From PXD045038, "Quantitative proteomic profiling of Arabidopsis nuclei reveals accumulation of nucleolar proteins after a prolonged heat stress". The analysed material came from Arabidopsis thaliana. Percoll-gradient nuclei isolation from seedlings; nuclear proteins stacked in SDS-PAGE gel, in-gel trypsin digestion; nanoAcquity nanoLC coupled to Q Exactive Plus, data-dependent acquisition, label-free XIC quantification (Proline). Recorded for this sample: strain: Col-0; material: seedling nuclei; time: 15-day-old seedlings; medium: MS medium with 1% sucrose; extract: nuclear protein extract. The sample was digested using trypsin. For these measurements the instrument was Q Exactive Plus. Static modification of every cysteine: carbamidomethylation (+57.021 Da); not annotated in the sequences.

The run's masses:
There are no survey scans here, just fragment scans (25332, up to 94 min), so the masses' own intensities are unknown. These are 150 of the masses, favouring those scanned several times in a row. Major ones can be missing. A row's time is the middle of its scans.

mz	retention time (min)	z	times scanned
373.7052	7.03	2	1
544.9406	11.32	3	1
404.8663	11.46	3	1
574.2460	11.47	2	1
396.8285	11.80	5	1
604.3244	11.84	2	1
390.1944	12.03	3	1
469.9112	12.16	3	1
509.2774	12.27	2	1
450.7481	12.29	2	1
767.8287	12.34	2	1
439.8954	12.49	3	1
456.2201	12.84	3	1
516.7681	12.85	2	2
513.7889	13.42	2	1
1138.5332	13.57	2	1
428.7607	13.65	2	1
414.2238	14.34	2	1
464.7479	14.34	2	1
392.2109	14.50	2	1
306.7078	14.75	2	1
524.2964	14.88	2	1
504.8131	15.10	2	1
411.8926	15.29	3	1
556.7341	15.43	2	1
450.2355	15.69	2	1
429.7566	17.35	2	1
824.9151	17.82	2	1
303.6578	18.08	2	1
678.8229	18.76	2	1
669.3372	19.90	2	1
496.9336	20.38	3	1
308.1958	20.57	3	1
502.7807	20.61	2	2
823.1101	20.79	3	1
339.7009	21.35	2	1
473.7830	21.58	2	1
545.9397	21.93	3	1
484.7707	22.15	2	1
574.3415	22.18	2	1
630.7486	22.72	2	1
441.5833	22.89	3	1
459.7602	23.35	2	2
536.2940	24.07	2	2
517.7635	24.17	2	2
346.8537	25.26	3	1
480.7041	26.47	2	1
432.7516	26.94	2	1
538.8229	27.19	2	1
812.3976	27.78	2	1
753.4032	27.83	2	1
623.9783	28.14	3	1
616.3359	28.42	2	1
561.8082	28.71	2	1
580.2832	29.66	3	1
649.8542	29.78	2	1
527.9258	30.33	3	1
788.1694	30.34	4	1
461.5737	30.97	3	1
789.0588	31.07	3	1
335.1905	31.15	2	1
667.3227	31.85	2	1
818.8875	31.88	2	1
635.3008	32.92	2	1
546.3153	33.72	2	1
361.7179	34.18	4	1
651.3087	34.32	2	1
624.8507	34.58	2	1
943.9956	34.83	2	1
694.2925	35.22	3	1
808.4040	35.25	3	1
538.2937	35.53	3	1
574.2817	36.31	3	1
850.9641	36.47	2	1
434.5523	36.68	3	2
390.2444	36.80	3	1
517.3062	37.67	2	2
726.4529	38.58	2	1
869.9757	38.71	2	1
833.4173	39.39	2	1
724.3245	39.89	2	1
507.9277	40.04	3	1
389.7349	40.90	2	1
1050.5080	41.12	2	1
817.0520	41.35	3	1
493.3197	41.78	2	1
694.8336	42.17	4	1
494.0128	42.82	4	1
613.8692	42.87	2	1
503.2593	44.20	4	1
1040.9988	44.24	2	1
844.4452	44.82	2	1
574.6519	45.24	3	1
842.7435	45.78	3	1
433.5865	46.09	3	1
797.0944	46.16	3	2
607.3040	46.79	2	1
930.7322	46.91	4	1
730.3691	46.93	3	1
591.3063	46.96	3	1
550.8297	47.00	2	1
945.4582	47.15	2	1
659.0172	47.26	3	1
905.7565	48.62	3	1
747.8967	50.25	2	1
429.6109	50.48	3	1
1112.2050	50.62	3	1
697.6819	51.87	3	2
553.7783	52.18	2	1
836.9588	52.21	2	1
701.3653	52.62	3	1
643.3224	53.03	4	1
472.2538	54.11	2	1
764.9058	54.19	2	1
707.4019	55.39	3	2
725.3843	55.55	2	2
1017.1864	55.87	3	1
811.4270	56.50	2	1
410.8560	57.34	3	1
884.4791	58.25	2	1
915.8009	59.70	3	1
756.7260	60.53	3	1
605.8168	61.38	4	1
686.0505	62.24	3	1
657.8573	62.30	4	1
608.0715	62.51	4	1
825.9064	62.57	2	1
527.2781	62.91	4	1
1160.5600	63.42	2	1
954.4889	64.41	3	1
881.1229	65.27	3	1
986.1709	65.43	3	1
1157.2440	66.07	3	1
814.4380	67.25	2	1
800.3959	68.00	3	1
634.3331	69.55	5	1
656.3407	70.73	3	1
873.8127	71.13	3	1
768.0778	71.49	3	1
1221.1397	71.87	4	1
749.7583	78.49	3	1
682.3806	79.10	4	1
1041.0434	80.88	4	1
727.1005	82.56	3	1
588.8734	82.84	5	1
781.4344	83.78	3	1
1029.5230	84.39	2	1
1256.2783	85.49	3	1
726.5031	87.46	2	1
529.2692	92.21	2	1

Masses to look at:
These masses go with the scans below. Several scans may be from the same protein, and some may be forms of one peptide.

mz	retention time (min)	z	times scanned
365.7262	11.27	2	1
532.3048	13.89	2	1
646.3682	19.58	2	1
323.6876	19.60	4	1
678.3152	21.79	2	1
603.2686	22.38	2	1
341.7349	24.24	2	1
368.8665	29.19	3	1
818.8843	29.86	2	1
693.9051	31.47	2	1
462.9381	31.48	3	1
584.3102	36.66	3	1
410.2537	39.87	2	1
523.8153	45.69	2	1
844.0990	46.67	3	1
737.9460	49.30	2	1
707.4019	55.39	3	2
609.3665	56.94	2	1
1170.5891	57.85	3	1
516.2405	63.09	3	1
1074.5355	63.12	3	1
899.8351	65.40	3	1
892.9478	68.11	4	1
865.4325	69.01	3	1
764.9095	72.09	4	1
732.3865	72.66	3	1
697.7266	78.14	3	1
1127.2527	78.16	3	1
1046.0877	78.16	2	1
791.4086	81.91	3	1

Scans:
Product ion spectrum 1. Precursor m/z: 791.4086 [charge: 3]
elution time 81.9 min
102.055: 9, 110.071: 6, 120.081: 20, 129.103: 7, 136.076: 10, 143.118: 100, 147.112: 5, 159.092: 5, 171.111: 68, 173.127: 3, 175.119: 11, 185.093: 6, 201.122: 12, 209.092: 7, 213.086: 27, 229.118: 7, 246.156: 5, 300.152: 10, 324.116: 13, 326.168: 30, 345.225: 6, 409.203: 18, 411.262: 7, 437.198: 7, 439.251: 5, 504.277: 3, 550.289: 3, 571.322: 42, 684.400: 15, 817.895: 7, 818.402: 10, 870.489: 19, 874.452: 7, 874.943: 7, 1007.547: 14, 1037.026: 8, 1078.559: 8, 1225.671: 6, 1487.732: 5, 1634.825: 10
Annotation: 102.055 = Imm-E; 110.071 = Imm-H; 120.081 = Imm-F; 143.118 = a2; 159.092 = Imm-W; 171.111 = b2; 175.119 = y1; 185.093 = int PD-28; 201.122 = int VE-28; 213.086 = int PD; 229.118 = int VE; 246.156 = y2; 300.152 = b3; 326.168 = int VEP; 345.225 = y3; 439.251 = int PDLI; 504.277 = y8^2+; 571.322 = y5; 684.400 = y6; 817.895 = y13^2+; 818.402 = y13^2+ isotope; 870.489 = y7; 874.452 = y14^2+; 1007.547 = y8; 1037.026 = y17^2+; 1078.559 = y9; 1225.671 = y10; 1487.732 = y12; 1634.825 = y13
Likeliest peptide: AVEPDLIFFDFAHWIPEVAR
Assignment confidence: very strong
From: UDP-glycosyltransferase 79B2 (UGT79B2, Q9T080) (or a close relative)

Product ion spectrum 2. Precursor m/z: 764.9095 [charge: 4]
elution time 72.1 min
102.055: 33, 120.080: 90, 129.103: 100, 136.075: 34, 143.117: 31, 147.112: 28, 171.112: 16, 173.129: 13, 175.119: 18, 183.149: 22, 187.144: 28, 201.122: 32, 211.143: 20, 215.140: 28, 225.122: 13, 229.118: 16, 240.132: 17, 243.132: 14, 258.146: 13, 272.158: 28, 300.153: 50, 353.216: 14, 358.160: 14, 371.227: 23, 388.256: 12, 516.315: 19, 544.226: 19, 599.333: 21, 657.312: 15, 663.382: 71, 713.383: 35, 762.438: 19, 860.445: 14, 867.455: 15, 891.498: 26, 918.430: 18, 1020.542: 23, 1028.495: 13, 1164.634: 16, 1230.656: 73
Annotation: 102.055 = a1; 120.080 = Imm-F; 129.103 = y1-18; 143.117 = int GL-28; 147.112 = y1; 171.112 = int GL; 173.129 = int TV-28; 183.149 = int IP-28; 201.122 = int TV; 211.143 = int IP; 215.140 = int LE-28; 225.122 = int LE-18; 229.118 = int DI; 240.132 = int EK-18; 243.132 = int LE; 258.146 = int EK; 272.158 = a3; 300.153 = b3; 358.160 = int LED; 371.227 = y3-17; 388.256 = y3; 516.315 = y4; 544.226 = b5; 657.312 = b6; 663.382 = y5; 762.438 = y6; 891.498 = y7; 1020.542 = y8; 1028.495 = b9; 1230.656 = y10
Likeliest peptide: [Acetyl]-SGLEDIKNETVDLEKIPIEEVFQQLK
Assignment confidence: strong
From: ATPase 1, plasma membrane-type (AHA1, P20649)

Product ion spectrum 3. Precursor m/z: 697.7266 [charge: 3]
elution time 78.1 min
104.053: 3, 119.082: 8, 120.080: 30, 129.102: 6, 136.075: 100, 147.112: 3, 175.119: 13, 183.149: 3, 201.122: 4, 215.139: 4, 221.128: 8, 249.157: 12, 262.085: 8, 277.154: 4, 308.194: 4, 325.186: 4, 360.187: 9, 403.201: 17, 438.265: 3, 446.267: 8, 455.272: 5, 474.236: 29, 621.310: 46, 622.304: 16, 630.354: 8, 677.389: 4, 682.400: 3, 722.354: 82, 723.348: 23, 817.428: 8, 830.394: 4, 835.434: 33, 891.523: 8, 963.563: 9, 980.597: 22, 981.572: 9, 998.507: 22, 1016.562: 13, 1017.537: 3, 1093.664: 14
Annotation: 120.080 = Imm-F; 136.075 = Imm-Y; 175.119 = y1; 183.149 = a2; 201.122 = int SI; 215.139 = int IT; 249.157 = int LY-28; 277.154 = int LY; 325.186 = int PLN; 403.201 = y3; 438.265 = b4; 474.236 = y4; 621.310 = y5; 677.389 = b7-18; 722.354 = y6; 817.428 = y7-18; 835.434 = y7; 891.523 = b9-18; 963.563 = b10-17; 980.597 = b10; 998.507 = y8; 1093.664 = b11
Likeliest peptide: LPLNLGSITALYLTFANNR
Assignment confidence: very strong
From: At1g49750 (At1g49750, Q9FXA1)

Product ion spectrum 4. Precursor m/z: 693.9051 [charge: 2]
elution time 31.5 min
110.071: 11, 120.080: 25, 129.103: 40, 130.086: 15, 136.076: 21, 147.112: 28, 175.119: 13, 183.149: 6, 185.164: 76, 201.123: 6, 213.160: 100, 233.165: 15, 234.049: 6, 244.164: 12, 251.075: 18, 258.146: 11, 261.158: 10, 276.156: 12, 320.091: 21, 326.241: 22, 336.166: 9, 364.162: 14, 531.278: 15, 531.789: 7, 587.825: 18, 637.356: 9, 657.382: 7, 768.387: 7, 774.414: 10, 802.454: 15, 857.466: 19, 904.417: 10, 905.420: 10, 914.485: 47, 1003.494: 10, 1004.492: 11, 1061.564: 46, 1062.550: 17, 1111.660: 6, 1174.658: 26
Annotation: 120.080 = Imm-F; 129.103 = y1-18; 130.086 = y1-17; 147.112 = y1; 185.164 = a2; 213.160 = b2; 233.165 = int IF-28; 258.146 = y2-18; 261.158 = int IF; 276.156 = y2; 326.241 = b3; 531.278 = y9^2+; 587.825 = y10^2+; 637.356 = y11^2+; 857.466 = y7; 914.485 = y8; 1061.564 = y9; 1111.660 = b10; 1174.658 = y10
Likeliest peptide: IVIFGPNKLEEK
Assignment confidence: very strong
From: ATPase 1, plasma membrane-type (AHA1, P20649)

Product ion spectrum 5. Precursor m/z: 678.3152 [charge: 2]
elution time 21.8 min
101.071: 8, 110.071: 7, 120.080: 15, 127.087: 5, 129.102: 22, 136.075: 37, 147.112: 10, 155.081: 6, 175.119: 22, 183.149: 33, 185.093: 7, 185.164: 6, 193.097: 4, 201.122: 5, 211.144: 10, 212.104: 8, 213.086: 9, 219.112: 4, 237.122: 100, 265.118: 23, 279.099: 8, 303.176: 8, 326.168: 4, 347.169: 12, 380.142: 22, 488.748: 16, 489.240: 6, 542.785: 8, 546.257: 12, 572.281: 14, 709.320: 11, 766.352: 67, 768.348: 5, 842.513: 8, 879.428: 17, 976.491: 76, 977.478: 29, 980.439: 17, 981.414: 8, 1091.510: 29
Annotation: 136.075 = Imm-Y; 175.119 = y1; 183.149 = int PI-28; 185.093 = int DP-28; 211.144 = int PI; 213.086 = int DP; 237.122 = a2; 265.118 = b2; 279.099 = int YD; 303.176 = y3; 326.168 = int DPI; 380.142 = b3; 488.748 = y9^2+; 546.257 = y5; 572.281 = b5-18; 709.320 = y6; 766.352 = y7; 879.428 = y8; 976.491 = y9; 1091.510 = y10
Likeliest peptide: TYDPIGYNEGAR
Assignment confidence: very strong
From: Jacalin-related lectin 11 (JAL11, Q5XF82)

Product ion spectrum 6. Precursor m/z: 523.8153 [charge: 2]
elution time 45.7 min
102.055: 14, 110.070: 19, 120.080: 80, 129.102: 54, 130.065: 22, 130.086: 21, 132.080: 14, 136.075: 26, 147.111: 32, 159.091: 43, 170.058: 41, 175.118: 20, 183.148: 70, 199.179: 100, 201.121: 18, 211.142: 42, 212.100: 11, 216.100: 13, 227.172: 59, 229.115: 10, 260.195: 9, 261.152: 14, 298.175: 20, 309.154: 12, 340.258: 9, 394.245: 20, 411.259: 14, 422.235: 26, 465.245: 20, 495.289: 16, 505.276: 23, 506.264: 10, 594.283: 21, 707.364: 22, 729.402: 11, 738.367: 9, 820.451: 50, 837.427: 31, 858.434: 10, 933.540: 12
Annotation: 102.055 = Imm-E; 120.080 = Imm-F; 129.102 = y1-18; 130.086 = y1-17; 147.111 = y1; 199.179 = a2; 227.172 = b2; 261.152 = y2; 340.258 = b3; 465.245 = y4; 594.283 = y5; 707.364 = y6; 820.451 = y7; 933.540 = y8
Likeliest peptide: ILLLEGFNK
Assignment confidence: very strong
From: Peptidyl-tRNA hydrolase, chloroplastic (At1g18440, Q8GW64)

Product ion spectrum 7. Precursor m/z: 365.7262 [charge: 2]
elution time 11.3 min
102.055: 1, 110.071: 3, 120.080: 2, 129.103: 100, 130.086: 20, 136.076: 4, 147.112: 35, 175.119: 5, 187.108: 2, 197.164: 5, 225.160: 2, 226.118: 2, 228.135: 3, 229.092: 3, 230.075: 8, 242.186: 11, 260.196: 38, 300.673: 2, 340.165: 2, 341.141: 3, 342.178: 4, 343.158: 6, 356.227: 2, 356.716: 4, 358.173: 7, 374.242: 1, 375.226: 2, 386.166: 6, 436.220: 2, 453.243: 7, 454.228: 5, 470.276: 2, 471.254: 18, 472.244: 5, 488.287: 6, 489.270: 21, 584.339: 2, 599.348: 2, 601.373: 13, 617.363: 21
Annotation: 129.103 = y1-18; 130.086 = y1-17; 147.112 = y1; 225.160 = b2-17; 228.135 = int IGG; 230.075 = int GGD; 242.186 = b2; 260.196 = y2; 343.158 = int IGGD; 356.227 = b4; 356.716 = parent-18^2+; 375.226 = y3; 453.243 = b5-18; 454.228 = b5-17; 471.254 = b5; 472.244 = y5-17; 489.270 = y5; 584.339 = b6
Likeliest peptide: KIGGDLK
Assignment confidence: very weak
Other possibilities: KLGGDLK [very weak]
Mass alone cannot separate the I and L versions.
From: Tyrosine--tRNA ligase 2, cytoplasmic (At1g28350, F4HWL4), if the peptide is right

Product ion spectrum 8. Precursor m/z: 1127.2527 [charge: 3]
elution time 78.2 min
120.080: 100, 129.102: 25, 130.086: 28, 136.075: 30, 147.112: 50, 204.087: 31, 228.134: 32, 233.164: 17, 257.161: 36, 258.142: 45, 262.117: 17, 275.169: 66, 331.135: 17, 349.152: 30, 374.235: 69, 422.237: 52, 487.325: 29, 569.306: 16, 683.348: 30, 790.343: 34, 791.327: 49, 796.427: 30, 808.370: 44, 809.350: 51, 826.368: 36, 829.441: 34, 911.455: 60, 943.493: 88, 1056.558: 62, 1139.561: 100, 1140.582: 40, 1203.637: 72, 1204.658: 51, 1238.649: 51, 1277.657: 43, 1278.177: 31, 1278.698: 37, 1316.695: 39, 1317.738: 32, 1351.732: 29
Annotation: 120.080 = Imm-F; 129.102 = y1-18; 130.086 = y1-17; 147.112 = y1; 228.134 = int QV; 257.161 = y2-18; 258.142 = y2-17; 262.117 = b2; 275.169 = y2; 331.135 = b3-18; 349.152 = b3; 374.235 = y3; 422.237 = int VPPQ; 487.325 = y4; 569.306 = int PPQVF; 683.348 = int PPQVFN; 808.370 = b8-18; 809.350 = b8-17; 826.368 = b8; 829.441 = y7; 943.493 = y8; 1056.558 = y9; 1203.637 = y10; 1277.657 = y22^2+
Likeliest peptide: FNSFSGSVPPQVFNLDLDVLFINNNNLVQK
Assignment confidence: strong
From: At1g49750 (At1g49750, Q9FXA1)

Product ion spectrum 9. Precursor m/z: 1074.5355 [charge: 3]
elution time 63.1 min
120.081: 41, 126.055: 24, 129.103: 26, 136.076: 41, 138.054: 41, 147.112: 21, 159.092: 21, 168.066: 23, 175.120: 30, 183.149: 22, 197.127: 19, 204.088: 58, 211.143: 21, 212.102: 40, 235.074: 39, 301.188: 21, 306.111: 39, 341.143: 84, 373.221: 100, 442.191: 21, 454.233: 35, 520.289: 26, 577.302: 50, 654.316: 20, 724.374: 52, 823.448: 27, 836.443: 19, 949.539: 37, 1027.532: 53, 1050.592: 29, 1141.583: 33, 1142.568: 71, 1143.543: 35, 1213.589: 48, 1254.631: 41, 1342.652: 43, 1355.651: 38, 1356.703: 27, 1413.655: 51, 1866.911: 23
Annotation: 120.081 = Imm-F; 175.120 = y1; 183.149 = int PI-28; 211.143 = int PI; 212.102 = int PN; 235.074 = b2; 306.111 = b3; 341.143 = int PNE; 373.221 = y3; 442.191 = int TPNE; 520.289 = y4; 577.302 = y5; 724.374 = y6; 823.448 = y7; 1027.532 = y9; 1142.568 = y10; 1213.589 = y11; 1254.631 = b12; 1342.652 = y12; 1413.655 = y13; 1866.911 = y17
Likeliest peptide: M[Oxidation]SAPPKSESPIITPNELAEADGFVFGFPTR
Assignment confidence: very strong
From: NAD(P)H dehydrogenase (quinone) FQR1 (FQR1, Q9LSQ5)

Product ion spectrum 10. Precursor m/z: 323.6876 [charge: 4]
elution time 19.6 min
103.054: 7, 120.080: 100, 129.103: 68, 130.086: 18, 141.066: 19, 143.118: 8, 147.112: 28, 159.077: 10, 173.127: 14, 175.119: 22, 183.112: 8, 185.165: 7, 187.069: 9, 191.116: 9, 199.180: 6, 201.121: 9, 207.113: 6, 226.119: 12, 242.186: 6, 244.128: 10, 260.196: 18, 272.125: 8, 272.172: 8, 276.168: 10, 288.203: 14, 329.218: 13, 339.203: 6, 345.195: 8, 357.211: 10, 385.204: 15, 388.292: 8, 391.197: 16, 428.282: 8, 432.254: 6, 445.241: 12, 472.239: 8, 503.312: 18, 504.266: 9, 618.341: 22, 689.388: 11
Annotation: 120.080 = Imm-F; 129.103 = y1-18; 130.086 = y1-17; 147.112 = y1; 159.077 = int AD-28; 187.069 = int AD; 242.186 = y2-18; 244.128 = b4-17^2+; 260.196 = y2; 276.168 = b2; 345.195 = y6^2+; 357.211 = int KDL; 388.292 = y3; 391.197 = b3; 472.239 = int DDKL; 503.312 = y4; 618.341 = y5; 689.388 = y6
Likeliest peptide: FKDLVADDKLK
Assignment confidence: very strong
From: At1g49750 (At1g49750, Q9FXA1)

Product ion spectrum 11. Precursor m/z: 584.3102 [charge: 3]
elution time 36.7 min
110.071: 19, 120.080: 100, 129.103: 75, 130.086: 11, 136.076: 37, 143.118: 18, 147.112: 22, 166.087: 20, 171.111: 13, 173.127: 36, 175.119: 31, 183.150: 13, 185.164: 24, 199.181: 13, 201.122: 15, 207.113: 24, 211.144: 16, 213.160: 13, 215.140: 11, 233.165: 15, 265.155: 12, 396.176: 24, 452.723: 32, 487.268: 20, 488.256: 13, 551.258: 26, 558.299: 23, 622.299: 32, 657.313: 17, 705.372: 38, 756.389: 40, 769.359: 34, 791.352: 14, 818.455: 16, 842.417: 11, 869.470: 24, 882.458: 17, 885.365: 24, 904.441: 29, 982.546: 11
Annotation: 120.080 = Imm-F; 129.103 = a2; 175.119 = y1; 185.164 = int VL-28; 213.160 = int VL; 551.258 = y5; 558.299 = y6-64; 622.299 = y6; 657.313 = b6; 756.389 = b7; 769.359 = y7; 818.455 = y8-64; 869.470 = b8; 882.458 = y8; 982.546 = b9
Likeliest peptide: GVEKDQVLLFAAM[Oxidation]ASR
Assignment confidence: strong
From: ATPase 1, plasma membrane-type (AHA1, P20649) (or a close relative)

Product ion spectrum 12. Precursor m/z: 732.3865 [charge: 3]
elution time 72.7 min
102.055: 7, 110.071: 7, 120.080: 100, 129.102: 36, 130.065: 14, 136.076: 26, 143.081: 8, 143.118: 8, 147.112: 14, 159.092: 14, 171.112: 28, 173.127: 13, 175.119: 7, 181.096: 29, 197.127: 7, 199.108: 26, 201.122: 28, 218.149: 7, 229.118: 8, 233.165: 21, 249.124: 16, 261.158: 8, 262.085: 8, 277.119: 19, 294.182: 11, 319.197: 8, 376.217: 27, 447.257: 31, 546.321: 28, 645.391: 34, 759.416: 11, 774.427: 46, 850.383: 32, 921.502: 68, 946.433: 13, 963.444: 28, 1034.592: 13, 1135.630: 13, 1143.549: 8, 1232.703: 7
Annotation: 102.055 = Imm-E; 120.080 = Imm-F; 129.102 = y1-18; 143.118 = int VA-28; 147.112 = y1; 171.112 = int VA; 181.096 = int PT-18; 199.108 = int PT; 201.122 = y2-17; 218.149 = y2; 229.118 = int DL; 233.165 = a2; 249.124 = int FE-28; 261.158 = b2; 262.085 = int NM[Oxidation]; 277.119 = int FE; 319.197 = y3; 376.217 = y4; 447.257 = y5; 546.321 = y6; 645.391 = y7; 774.427 = y8; 850.383 = b7; 921.502 = y9; 946.433 = b8-17; 963.444 = b8; 1034.592 = y10; 1135.630 = y11; 1143.549 = b10-18
Likeliest peptide: LFNM[Oxidation]VNDLPTIFEVVAGTAK
Assignment confidence: very strong
From: PHD finger protein ALFIN-LIKE 4 (AL4, O81488)

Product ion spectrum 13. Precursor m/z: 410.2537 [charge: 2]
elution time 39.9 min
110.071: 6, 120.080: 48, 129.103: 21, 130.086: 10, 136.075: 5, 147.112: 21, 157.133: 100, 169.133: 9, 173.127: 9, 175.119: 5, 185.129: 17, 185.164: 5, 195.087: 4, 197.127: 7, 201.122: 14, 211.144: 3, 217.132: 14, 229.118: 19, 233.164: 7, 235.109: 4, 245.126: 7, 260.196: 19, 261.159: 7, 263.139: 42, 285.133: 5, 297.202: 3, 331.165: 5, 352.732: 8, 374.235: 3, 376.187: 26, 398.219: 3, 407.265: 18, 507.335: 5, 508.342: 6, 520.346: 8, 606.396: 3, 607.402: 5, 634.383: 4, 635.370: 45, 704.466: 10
Annotation: 120.080 = Imm-F; 129.103 = y1-18; 130.086 = y1-17; 147.112 = y1; 157.133 = a2; 185.129 = b2; 201.122 = int ID-28; 229.118 = int ID; 233.164 = int IF-28; 260.196 = y2; 261.159 = int IF; 376.187 = int DIF; 407.265 = y3; 520.346 = y4; 635.370 = y5
Likeliest peptide: AIDIFLK
Assignment confidence: very strong
From: Root phototropism protein 2 (RPT2, Q682S0) (or a close relative)

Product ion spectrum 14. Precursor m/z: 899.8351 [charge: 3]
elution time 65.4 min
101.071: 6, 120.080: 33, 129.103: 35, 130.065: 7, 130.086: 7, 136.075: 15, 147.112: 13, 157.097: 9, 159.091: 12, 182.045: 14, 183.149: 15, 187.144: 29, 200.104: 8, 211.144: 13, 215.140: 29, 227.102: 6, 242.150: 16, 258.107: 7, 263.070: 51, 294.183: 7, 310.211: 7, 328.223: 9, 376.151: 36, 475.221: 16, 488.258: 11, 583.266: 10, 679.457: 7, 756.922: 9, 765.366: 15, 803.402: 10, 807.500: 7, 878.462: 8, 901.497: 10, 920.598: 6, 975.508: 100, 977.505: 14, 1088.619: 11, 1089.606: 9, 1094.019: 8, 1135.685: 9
Annotation: 101.071 = Imm-Q; 120.080 = Imm-F; 129.103 = y1-18; 130.086 = y1-17; 147.112 = y1; 183.149 = int PL-28; 211.144 = int PL; 242.150 = int LQ; 258.107 = int GAE; 263.070 = b2; 294.183 = y2; 310.211 = int PLV; 376.151 = b3; 475.221 = b4; 488.258 = y9^2+; 765.366 = y7; 803.402 = b7; 878.462 = y8; 975.508 = y9; 1088.619 = y10
Likeliest peptide: DM[Oxidation]IVTNLGAKPLVLQIPIGAEDVFK
Assignment confidence: strong
From: Elongation factor G, chloroplastic (CPEFG, Q9SI75)

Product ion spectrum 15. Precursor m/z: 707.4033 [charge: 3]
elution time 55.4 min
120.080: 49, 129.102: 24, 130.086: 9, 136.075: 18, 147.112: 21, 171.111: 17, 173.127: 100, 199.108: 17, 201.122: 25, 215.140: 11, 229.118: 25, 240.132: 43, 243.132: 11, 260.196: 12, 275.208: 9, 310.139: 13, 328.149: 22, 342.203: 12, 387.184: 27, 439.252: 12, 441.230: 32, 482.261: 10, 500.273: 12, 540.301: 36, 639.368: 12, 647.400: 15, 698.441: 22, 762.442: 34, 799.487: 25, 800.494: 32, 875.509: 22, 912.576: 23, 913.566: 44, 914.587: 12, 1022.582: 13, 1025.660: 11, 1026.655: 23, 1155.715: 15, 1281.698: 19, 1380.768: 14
Annotation: none made
Likeliest peptide: no reliable match
Several fragments fit a peptide of similar m/z: GTVEIITPVELIK, charge 2, m/z 706.42; its peaks: 147.112 = y1; 260.196 = y2; 500.273 = b5; 698.441 = y6; 799.487 = y7; 912.576 = y8; 1025.660 = y9

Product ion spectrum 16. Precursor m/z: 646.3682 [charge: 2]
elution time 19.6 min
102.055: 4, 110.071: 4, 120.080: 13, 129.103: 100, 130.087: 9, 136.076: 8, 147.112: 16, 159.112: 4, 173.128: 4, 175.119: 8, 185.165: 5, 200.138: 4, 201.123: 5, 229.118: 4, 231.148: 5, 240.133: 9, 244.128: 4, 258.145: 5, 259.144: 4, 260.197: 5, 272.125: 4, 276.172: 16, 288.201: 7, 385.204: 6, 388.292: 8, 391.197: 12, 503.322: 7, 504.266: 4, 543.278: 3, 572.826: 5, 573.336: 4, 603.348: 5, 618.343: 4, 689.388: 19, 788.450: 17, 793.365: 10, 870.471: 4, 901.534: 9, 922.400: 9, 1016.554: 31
Same neutral mass as scan 10, at another charge and at about the same time. Recurring here: that scan's b2, b3, y1, y2, y3, y4, y5 and y6.
Annotation: 120.080 = Imm-F; 129.103 = y1-18; 130.087 = y1-17; 147.112 = y1; 201.123 = int DL-28; 229.118 = int DL; 244.128 = int KD; 259.144 = b2-17; 260.197 = y2; 276.172 = b2; 388.292 = y3; 391.197 = b3; 503.322 = y4; 572.826 = y10^2+; 603.348 = b5; 618.343 = y5; 689.388 = y6; 788.450 = y7; 901.534 = y8; 1016.554 = y9
Likeliest peptide: FKDLVADDKLK
Assignment confidence: very strong
From: At1g49750 (At1g49750, Q9FXA1)

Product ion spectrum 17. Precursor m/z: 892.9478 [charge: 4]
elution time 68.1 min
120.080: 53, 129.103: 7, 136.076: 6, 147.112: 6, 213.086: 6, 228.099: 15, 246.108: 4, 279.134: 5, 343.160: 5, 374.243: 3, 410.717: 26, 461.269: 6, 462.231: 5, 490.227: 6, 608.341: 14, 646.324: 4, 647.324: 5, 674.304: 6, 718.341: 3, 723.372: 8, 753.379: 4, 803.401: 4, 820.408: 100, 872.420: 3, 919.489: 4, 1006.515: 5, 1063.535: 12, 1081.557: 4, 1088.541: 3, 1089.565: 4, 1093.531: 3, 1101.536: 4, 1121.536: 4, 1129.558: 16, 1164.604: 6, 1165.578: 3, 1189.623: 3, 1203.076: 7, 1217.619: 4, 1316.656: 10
Annotation: 120.080 = Imm-F; 129.103 = y1-18; 147.112 = y1; 213.086 = int PD; 228.099 = int TGS-18; 246.108 = int TGS; 343.160 = b3; 374.243 = y3; 410.717 = y7^2+; 461.269 = y4; 462.231 = a4; 490.227 = b4; 608.341 = y5; 647.324 = y12-18^2+; 718.341 = b6; 723.372 = y6; 753.379 = b20^3+; 803.401 = y7-17; 820.408 = y7; 919.489 = y8; 1006.515 = y9; 1063.535 = y10; 1088.541 = b9; 1129.558 = b20^2+; 1164.604 = y11; 1203.076 = b21^2+; 1217.619 = b10; 1316.656 = b11
Likeliest peptide: LDNFLDKLEEVTIFHANSNGFTGSVPDFSNLK
Assignment confidence: very strong
From: At1g49750 (At1g49750, Q9FXA1)

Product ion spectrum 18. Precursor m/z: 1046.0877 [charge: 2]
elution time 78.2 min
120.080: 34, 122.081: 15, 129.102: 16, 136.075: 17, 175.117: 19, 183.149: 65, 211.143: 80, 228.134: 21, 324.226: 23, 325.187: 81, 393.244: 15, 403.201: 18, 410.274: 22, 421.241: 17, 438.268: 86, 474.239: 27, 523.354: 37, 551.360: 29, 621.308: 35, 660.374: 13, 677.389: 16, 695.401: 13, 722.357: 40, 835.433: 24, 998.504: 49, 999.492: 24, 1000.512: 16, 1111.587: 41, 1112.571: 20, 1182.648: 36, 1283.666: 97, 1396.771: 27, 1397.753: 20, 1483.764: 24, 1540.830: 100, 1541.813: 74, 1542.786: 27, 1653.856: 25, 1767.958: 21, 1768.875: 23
Same neutral mass as scan 3, in a different charge state and at about the same time. Recurring here: that scan's b4, y1, y3, y4, y5, y6, y7 and y8.
Annotation: 120.080 = Imm-F; 136.075 = Imm-Y; 175.117 = y1; 183.149 = a2; 211.143 = b2; 228.134 = int LN; 324.226 = b3; 325.187 = int PLN; 403.201 = y3; 410.274 = a4; 421.241 = b4-17; 438.268 = b4; 474.239 = y4; 523.354 = a5; 551.360 = b5; 621.308 = y5; 677.389 = b7-18; 695.401 = b7; 722.357 = y6; 835.433 = y7; 998.504 = y8; 1111.587 = y9; 1182.648 = y10; 1283.666 = y11; 1396.771 = y12; 1483.764 = y13; 1540.830 = y14; 1767.958 = y16
Likeliest peptide: LPLNLGSITALYLTFANNR
Assignment confidence: very strong
From: At1g49750 (At1g49750, Q9FXA1)

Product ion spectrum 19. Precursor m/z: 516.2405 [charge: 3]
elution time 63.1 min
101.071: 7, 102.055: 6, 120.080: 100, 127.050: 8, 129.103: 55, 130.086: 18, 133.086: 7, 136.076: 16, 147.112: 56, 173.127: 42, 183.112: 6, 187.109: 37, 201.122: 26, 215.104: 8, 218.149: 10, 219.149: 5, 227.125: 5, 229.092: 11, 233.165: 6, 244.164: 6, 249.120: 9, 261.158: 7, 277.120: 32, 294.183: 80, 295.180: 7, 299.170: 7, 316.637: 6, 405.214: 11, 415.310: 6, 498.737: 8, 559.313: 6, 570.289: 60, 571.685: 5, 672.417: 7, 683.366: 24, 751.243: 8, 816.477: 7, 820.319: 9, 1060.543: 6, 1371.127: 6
Annotation: none made
Likeliest peptide: none found

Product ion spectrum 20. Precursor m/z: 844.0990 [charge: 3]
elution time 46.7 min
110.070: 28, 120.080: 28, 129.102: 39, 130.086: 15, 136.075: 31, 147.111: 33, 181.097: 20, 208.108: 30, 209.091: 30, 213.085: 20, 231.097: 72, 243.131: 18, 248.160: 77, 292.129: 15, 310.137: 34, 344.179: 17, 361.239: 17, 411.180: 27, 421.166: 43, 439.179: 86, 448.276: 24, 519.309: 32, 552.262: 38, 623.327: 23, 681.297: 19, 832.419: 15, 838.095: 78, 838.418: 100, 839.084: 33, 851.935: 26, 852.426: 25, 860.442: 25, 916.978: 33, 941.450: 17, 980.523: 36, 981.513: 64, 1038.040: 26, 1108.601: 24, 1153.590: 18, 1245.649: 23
Annotation: 110.070 = Imm-H; 120.080 = Imm-F; 129.102 = y1-18; 130.086 = y1-17; 136.075 = Imm-Y; 147.111 = y1; 208.108 = b2-18; 209.091 = b2-17; 213.085 = int TE-18; 231.097 = int TE; 243.131 = int EL; 248.160 = y2; 292.129 = int QY; 310.137 = b3-17; 344.179 = int TEL; 361.239 = y3; 439.179 = b4-17; 448.276 = y4; 519.309 = y5; 552.262 = b5-17; 623.327 = y11^2+; 681.297 = b6-17; 838.095 = parent-18^3+; 838.418 = parent-17^3+; 851.935 = y15-17^2+; 860.442 = y15^2+; 916.978 = y16^2+; 941.450 = b16-17^2+; 980.523 = y9; 981.513 = y17^2+; 1038.040 = y18^2+; 1108.601 = y10; 1245.649 = y11
Likeliest peptide: QPTELELQQAFHQGQYIASITK
Assignment confidence: very strong
From: NAD(P)H dehydrogenase (quinone) FQR1 (FQR1, Q9LSQ5)

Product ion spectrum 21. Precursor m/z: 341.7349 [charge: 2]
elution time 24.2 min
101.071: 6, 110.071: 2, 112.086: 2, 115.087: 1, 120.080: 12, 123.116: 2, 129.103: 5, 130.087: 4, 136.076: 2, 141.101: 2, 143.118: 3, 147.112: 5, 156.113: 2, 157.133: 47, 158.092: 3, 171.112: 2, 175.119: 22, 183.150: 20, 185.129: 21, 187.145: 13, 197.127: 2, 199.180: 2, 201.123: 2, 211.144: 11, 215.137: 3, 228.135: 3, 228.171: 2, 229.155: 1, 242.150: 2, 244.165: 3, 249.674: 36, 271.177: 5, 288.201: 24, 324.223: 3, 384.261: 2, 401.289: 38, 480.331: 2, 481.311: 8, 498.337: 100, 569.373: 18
Annotation: none made
Likeliest peptide: unknown

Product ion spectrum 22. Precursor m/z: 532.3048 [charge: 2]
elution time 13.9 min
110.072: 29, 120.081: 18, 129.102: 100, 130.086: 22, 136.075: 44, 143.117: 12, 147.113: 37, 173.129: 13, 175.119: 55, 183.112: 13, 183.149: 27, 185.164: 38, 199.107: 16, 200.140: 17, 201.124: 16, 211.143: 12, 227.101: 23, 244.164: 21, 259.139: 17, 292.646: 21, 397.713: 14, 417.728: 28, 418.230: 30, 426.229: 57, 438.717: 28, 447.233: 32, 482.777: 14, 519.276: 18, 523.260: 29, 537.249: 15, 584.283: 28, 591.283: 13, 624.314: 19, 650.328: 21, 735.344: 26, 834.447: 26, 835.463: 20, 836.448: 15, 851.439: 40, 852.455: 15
Annotation: 110.072 = Imm-H; 175.119 = y1; 185.164 = a2; 292.646 = y6^2+; 397.713 = y8^2+; 426.229 = y9^2+; 447.233 = y5; 482.777 = y10^2+; 584.283 = y6; 851.439 = y9
Likeliest peptide: VIGPIHGASGR
Assignment confidence: very strong
From: Jacalin-related lectin 11 (JAL11, Q5XF82)

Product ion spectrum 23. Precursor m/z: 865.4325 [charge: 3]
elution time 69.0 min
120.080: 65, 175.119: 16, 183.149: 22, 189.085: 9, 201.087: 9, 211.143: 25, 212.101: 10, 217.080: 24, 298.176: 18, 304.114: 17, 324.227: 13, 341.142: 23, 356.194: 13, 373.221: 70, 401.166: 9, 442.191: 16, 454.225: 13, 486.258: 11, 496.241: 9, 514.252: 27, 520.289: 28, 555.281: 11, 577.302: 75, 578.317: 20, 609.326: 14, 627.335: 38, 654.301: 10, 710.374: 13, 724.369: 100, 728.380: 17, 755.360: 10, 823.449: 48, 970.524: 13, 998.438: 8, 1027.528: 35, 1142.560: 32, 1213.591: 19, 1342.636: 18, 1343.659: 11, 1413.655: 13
Relative to scan 9, this peptide measures about 627.31 Da lighter. The peaks in common include that scan's y5, y6, y7, y9, y10, y11, y12 and y13. Moved by the same mass: scan 9's b12 to 627.335 (b6 here).
Annotation: 120.080 = Imm-F; 175.119 = y1; 183.149 = int PI-28; 189.085 = a2; 201.087 = int AE; 211.143 = int PI; 212.101 = int PN; 217.080 = b2; 298.176 = int SPI; 304.114 = b3; 324.227 = int PII; 341.142 = int PNE; 356.194 = y3-17; 373.221 = y3; 401.166 = b4; 442.191 = int TPNE; 486.258 = a5; 496.241 = b5-18; 514.252 = b5; 520.289 = y4; 577.302 = y5; 609.326 = b6-18; 627.335 = b6; 710.374 = b7-18; 724.369 = y6; 728.380 = b7; 755.360 = y14-17^2+; 823.449 = y7; 970.524 = y8; 1027.528 = y9; 1142.560 = y10; 1213.591 = y11; 1342.636 = y12; 1413.655 = y13
Likeliest peptide: SESPIITPNELAEADGFVFGFPTR
Assignment confidence: very strong
From: NAD(P)H dehydrogenase (quinone) FQR1 (FQR1, Q9LSQ5)

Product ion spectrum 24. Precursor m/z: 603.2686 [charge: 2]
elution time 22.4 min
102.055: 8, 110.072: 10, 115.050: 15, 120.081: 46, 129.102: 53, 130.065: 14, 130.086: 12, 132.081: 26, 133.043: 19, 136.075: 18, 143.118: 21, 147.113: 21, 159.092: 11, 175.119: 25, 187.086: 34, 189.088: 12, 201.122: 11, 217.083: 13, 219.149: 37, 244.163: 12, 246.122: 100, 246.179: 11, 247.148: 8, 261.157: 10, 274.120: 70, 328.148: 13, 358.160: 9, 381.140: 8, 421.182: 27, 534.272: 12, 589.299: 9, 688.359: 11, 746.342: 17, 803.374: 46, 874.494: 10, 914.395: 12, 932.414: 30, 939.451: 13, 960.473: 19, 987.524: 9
Annotation: 102.055 = Imm-E; 129.102 = y1-18; 130.086 = y1-17; 133.043 = Imm-C(cam); 147.113 = y1; 159.092 = Imm-W; 246.122 = a2; 261.157 = y2; 274.120 = b2; 534.272 = y4; 803.374 = y7; 932.414 = y8
Likeliest peptide: SWEGPDICNK
Assignment confidence: very strong
From: At1g49750 (At1g49750, Q9FXA1)

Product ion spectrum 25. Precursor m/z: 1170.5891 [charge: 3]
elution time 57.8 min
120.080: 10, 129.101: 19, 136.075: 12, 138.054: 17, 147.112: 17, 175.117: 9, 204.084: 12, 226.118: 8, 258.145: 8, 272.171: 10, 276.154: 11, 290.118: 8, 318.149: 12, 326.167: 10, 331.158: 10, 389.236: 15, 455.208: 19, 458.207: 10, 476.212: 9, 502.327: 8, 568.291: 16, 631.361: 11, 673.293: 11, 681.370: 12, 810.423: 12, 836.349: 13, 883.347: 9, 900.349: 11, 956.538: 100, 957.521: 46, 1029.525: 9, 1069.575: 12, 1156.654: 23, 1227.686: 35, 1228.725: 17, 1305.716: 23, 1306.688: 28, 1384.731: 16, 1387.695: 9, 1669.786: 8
Annotation: 129.101 = y1-18; 136.075 = Imm-Y; 147.112 = y1; 258.145 = y2-18; 276.154 = y2; 318.149 = b3; 326.167 = int PVE; 331.158 = int KDS; 389.236 = y3; 455.208 = int PVEE; 458.207 = b5-18; 476.212 = b5; 502.327 = y4; 568.291 = int PVEEL; 631.361 = y5; 673.293 = b7-64; 883.347 = b8-17; 900.349 = b8; 956.538 = y8; 1029.525 = y19^2+; 1156.654 = y10; 1227.686 = y11; 1305.716 = y25^2+
Likeliest peptide: LGM[Oxidation]GTNM[Oxidation]YPSAALLGTDKDSNIASIPVEELIEK
Assignment confidence: strong
From: ATPase 1, plasma membrane-type (AHA1, P20649)

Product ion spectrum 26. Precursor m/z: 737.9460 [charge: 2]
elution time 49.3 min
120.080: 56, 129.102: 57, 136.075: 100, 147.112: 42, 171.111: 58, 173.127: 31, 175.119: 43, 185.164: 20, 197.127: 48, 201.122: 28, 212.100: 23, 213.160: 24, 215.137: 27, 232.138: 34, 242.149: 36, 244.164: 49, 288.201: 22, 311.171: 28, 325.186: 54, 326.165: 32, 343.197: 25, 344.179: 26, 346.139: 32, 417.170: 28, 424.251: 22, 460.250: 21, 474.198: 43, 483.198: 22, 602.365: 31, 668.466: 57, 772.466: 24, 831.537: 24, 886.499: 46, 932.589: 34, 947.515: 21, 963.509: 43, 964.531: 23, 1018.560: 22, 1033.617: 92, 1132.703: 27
Annotation: 129.102 = y1-18; 136.075 = Imm-Y; 147.112 = y1; 171.111 = b2; 242.149 = b3; 325.186 = b4-18; 343.197 = b4; 424.251 = b5-18; 668.466 = y6; 831.537 = y7; 932.589 = y8; 1033.617 = y9; 1132.703 = y10
Likeliest peptide: LGATVTTYPLLVVK
Assignment confidence: very strong
From: Peroxisomal nicotinamide adenine dinucleotide carrier (PXN, O04200)

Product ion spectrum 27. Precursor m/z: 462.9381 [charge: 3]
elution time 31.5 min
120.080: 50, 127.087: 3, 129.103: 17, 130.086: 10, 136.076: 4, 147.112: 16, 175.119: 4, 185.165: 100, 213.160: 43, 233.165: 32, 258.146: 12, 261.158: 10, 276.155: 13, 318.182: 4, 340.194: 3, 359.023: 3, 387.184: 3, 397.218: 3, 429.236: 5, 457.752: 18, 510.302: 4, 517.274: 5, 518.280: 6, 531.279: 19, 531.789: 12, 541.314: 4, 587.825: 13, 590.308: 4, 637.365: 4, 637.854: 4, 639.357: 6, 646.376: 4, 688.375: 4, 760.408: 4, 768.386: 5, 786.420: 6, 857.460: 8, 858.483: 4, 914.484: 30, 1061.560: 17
The same neutral mass as scan 4, in a different charge state and at about the same time. Recurring here: that scan's y1, y2, y7, y8, y9, y9^2+, y10^2+ and y11^2+.
Annotation: 120.080 = Imm-F; 129.103 = y1-18; 130.086 = y1-17; 147.112 = y1; 185.165 = a2; 213.160 = b2; 233.165 = int IF-28; 258.146 = y2-18; 261.158 = int IF; 276.155 = y2; 318.182 = int IFG; 340.194 = int PNK; 387.184 = y3-18; 397.218 = int GPNK; 429.236 = y7^2+; 457.752 = y8^2+; 518.280 = y4; 531.279 = y9^2+; 587.825 = y10^2+; 637.365 = y11^2+; 646.376 = y5; 760.408 = y6; 857.460 = y7; 914.484 = y8; 1061.560 = y9
Likeliest peptide: IVIFGPNKLEEK
Assignment confidence: very strong
From: ATPase 1, plasma membrane-type (AHA1, P20649)

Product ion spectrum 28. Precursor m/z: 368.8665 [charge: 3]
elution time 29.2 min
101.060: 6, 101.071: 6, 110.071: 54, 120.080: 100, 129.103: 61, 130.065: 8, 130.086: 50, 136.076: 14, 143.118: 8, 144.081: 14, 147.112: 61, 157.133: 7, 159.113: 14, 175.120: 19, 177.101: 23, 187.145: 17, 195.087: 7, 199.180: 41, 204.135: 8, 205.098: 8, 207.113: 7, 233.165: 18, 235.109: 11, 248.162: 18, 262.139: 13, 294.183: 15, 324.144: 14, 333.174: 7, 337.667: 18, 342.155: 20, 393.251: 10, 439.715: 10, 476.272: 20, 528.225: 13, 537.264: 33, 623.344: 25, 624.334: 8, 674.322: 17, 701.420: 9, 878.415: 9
Annotation: 110.071 = Imm-H; 120.080 = Imm-F; 129.103 = y1-18; 130.086 = y1-17; 147.112 = y1; 177.101 = int GF-28; 195.087 = int HG; 199.180 = a2; 205.098 = int GF; 262.139 = y2; 333.174 = y3; 337.667 = y6^2+; 342.155 = int GFH; 439.715 = y8^2+; 537.264 = y5; 674.322 = y6; 878.415 = y8
Likeliest peptide: IIGFHGFADK
Assignment confidence: very strong
From: Jacalin-related lectin 11 (JAL11, Q5XF82) (or a close relative)

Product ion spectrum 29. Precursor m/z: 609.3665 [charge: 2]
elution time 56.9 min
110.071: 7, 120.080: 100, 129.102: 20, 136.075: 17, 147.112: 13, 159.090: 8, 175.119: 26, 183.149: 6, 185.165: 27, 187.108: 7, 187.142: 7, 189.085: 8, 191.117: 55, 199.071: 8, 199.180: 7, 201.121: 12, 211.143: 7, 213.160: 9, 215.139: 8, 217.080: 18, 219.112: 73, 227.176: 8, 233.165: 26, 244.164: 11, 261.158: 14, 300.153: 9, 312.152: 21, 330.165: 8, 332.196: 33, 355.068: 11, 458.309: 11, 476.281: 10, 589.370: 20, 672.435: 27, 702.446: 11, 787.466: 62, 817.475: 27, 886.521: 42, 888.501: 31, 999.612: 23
Annotation: 120.080 = Imm-F; 175.119 = y1; 185.165 = int LV-28; 187.142 = int TL-28; 189.085 = int DT-28; 191.117 = a2; 199.071 = int DT-18; 213.160 = int LV; 215.139 = int TL; 217.080 = int DT; 219.112 = b2; 233.165 = int FL-28; 261.158 = int FL; 312.152 = int DTL-18; 330.165 = int DTL; 332.196 = b3; 458.309 = y4; 672.435 = y6; 787.466 = y7; 886.521 = y8; 999.612 = y9
Likeliest peptide: AFLVDTLALVR
Assignment confidence: very strong
From: hypothetical protein (AT9943_LOCUS6875, A0A7G2ECP8)

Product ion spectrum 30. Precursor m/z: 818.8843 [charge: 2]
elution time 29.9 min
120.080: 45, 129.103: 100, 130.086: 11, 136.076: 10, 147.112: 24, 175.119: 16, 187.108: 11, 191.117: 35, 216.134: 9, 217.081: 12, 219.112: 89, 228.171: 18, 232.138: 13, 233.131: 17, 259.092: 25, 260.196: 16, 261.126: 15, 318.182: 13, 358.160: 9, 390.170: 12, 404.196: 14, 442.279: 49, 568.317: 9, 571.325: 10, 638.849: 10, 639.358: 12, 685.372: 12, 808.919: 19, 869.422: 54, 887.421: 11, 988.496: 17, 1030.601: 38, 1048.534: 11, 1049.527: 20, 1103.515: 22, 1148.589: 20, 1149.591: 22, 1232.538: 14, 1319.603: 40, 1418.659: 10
Annotation: none made
Likeliest peptide: no reliable match

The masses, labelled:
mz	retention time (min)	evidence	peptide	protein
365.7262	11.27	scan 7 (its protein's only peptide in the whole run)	KIGGDLK (only a guess)	At1g28350, if the peptide is right (rests on one peptide)
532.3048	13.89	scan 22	VIGPIHGASGR	JAL11
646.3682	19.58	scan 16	FKDLVADDKLK	At1g49750 (Q9FXA1)
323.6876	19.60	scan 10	FKDLVADDKLK	At1g49750 (Q9FXA1)
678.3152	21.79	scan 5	TYDPIGYNEGAR	JAL11
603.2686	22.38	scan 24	SWEGPDICNK	At1g49750 (Q9FXA1)
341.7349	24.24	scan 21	no label	-
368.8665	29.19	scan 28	IIGFHGFADK	JAL11 (or a close relative)
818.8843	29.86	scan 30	no label	-
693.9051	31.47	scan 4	IVIFGPNKLEEK	AHA1
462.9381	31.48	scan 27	IVIFGPNKLEEK	AHA1
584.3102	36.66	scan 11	GVEKDQVLLFAAM[Oxidation]ASR	AHA1 (or a close relative)
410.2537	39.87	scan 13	AIDIFLK	RPT2 (or a close relative)
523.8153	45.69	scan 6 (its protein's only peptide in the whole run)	ILLLEGFNK	At1g18440 (rests on one peptide)
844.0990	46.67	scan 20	QPTELELQQAFHQGQYIASITK	FQR1
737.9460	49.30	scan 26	LGATVTTYPLLVVK	PXN
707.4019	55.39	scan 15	no label	-
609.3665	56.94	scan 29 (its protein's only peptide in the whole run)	AFLVDTLALVR	hypothetical protein (A0A7G2ECP8) (rests on one peptide)
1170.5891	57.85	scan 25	LGM[Oxidation]GTNM[Oxidation]YPSAALLGTDKDSNIASIPVEELIEK	AHA1
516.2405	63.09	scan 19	no label	-
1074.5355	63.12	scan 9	M[Oxidation]SAPPKSESPIITPNELAEADGFVFGFPTR	FQR1
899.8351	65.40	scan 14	DM[Oxidation]IVTNLGAKPLVLQIPIGAEDVFK	CPEFG
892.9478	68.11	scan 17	LDNFLDKLEEVTIFHANSNGFTGSVPDFSNLK	At1g49750 (Q9FXA1)
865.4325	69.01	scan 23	SESPIITPNELAEADGFVFGFPTR	FQR1
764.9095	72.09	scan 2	[Acetyl]-SGLEDIKNETVDLEKIPIEEVFQQLK	AHA1
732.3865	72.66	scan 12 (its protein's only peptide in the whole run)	LFNM[Oxidation]VNDLPTIFEVVAGTAK	AL4 (rests on one peptide)
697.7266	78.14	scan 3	LPLNLGSITALYLTFANNR	At1g49750 (Q9FXA1)
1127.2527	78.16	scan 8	FNSFSGSVPPQVFNLDLDVLFINNNNLVQK	At1g49750 (Q9FXA1)
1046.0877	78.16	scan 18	LPLNLGSITALYLTFANNR	At1g49750 (Q9FXA1)
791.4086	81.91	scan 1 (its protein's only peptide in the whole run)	AVEPDLIFFDFAHWIPEVAR	UGT79B2 (or a close relative) (rests on one peptide)

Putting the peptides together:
- Scans 2, 4, 11, 25 and 27: 4 peptides of ATPase 1, plasma membrane-type (AHA1, P20649). These scans cover residues 2-27, 42-53, 352-367 and 525-557 of its 949 residues. 1 of the peptides could also come from a close relative.
- Scans 3, 8, 10, 16, 17, 18 and 24: 5 peptides of At1g49750 (At1g49750, Q9FXA1). These scans cover residues 134-154, 191-222 and 255-303 of its 494 residues.
- Scans 5, 22 and 28: 3 peptides of Jacalin-related lectin 11 (JAL11, Q5XF82). These scans cover residues 51-61, 102-113 and 123-132 of its 444 residues. 1 of the peptides could also come from a close relative.
- Scans 9, 20 and 23: 3 peptides of NAD(P)H dehydrogenase (quinone) FQR1 (FQR1, Q9LSQ5). These scans cover residues 52-81 and 176-197 of its 204 residues.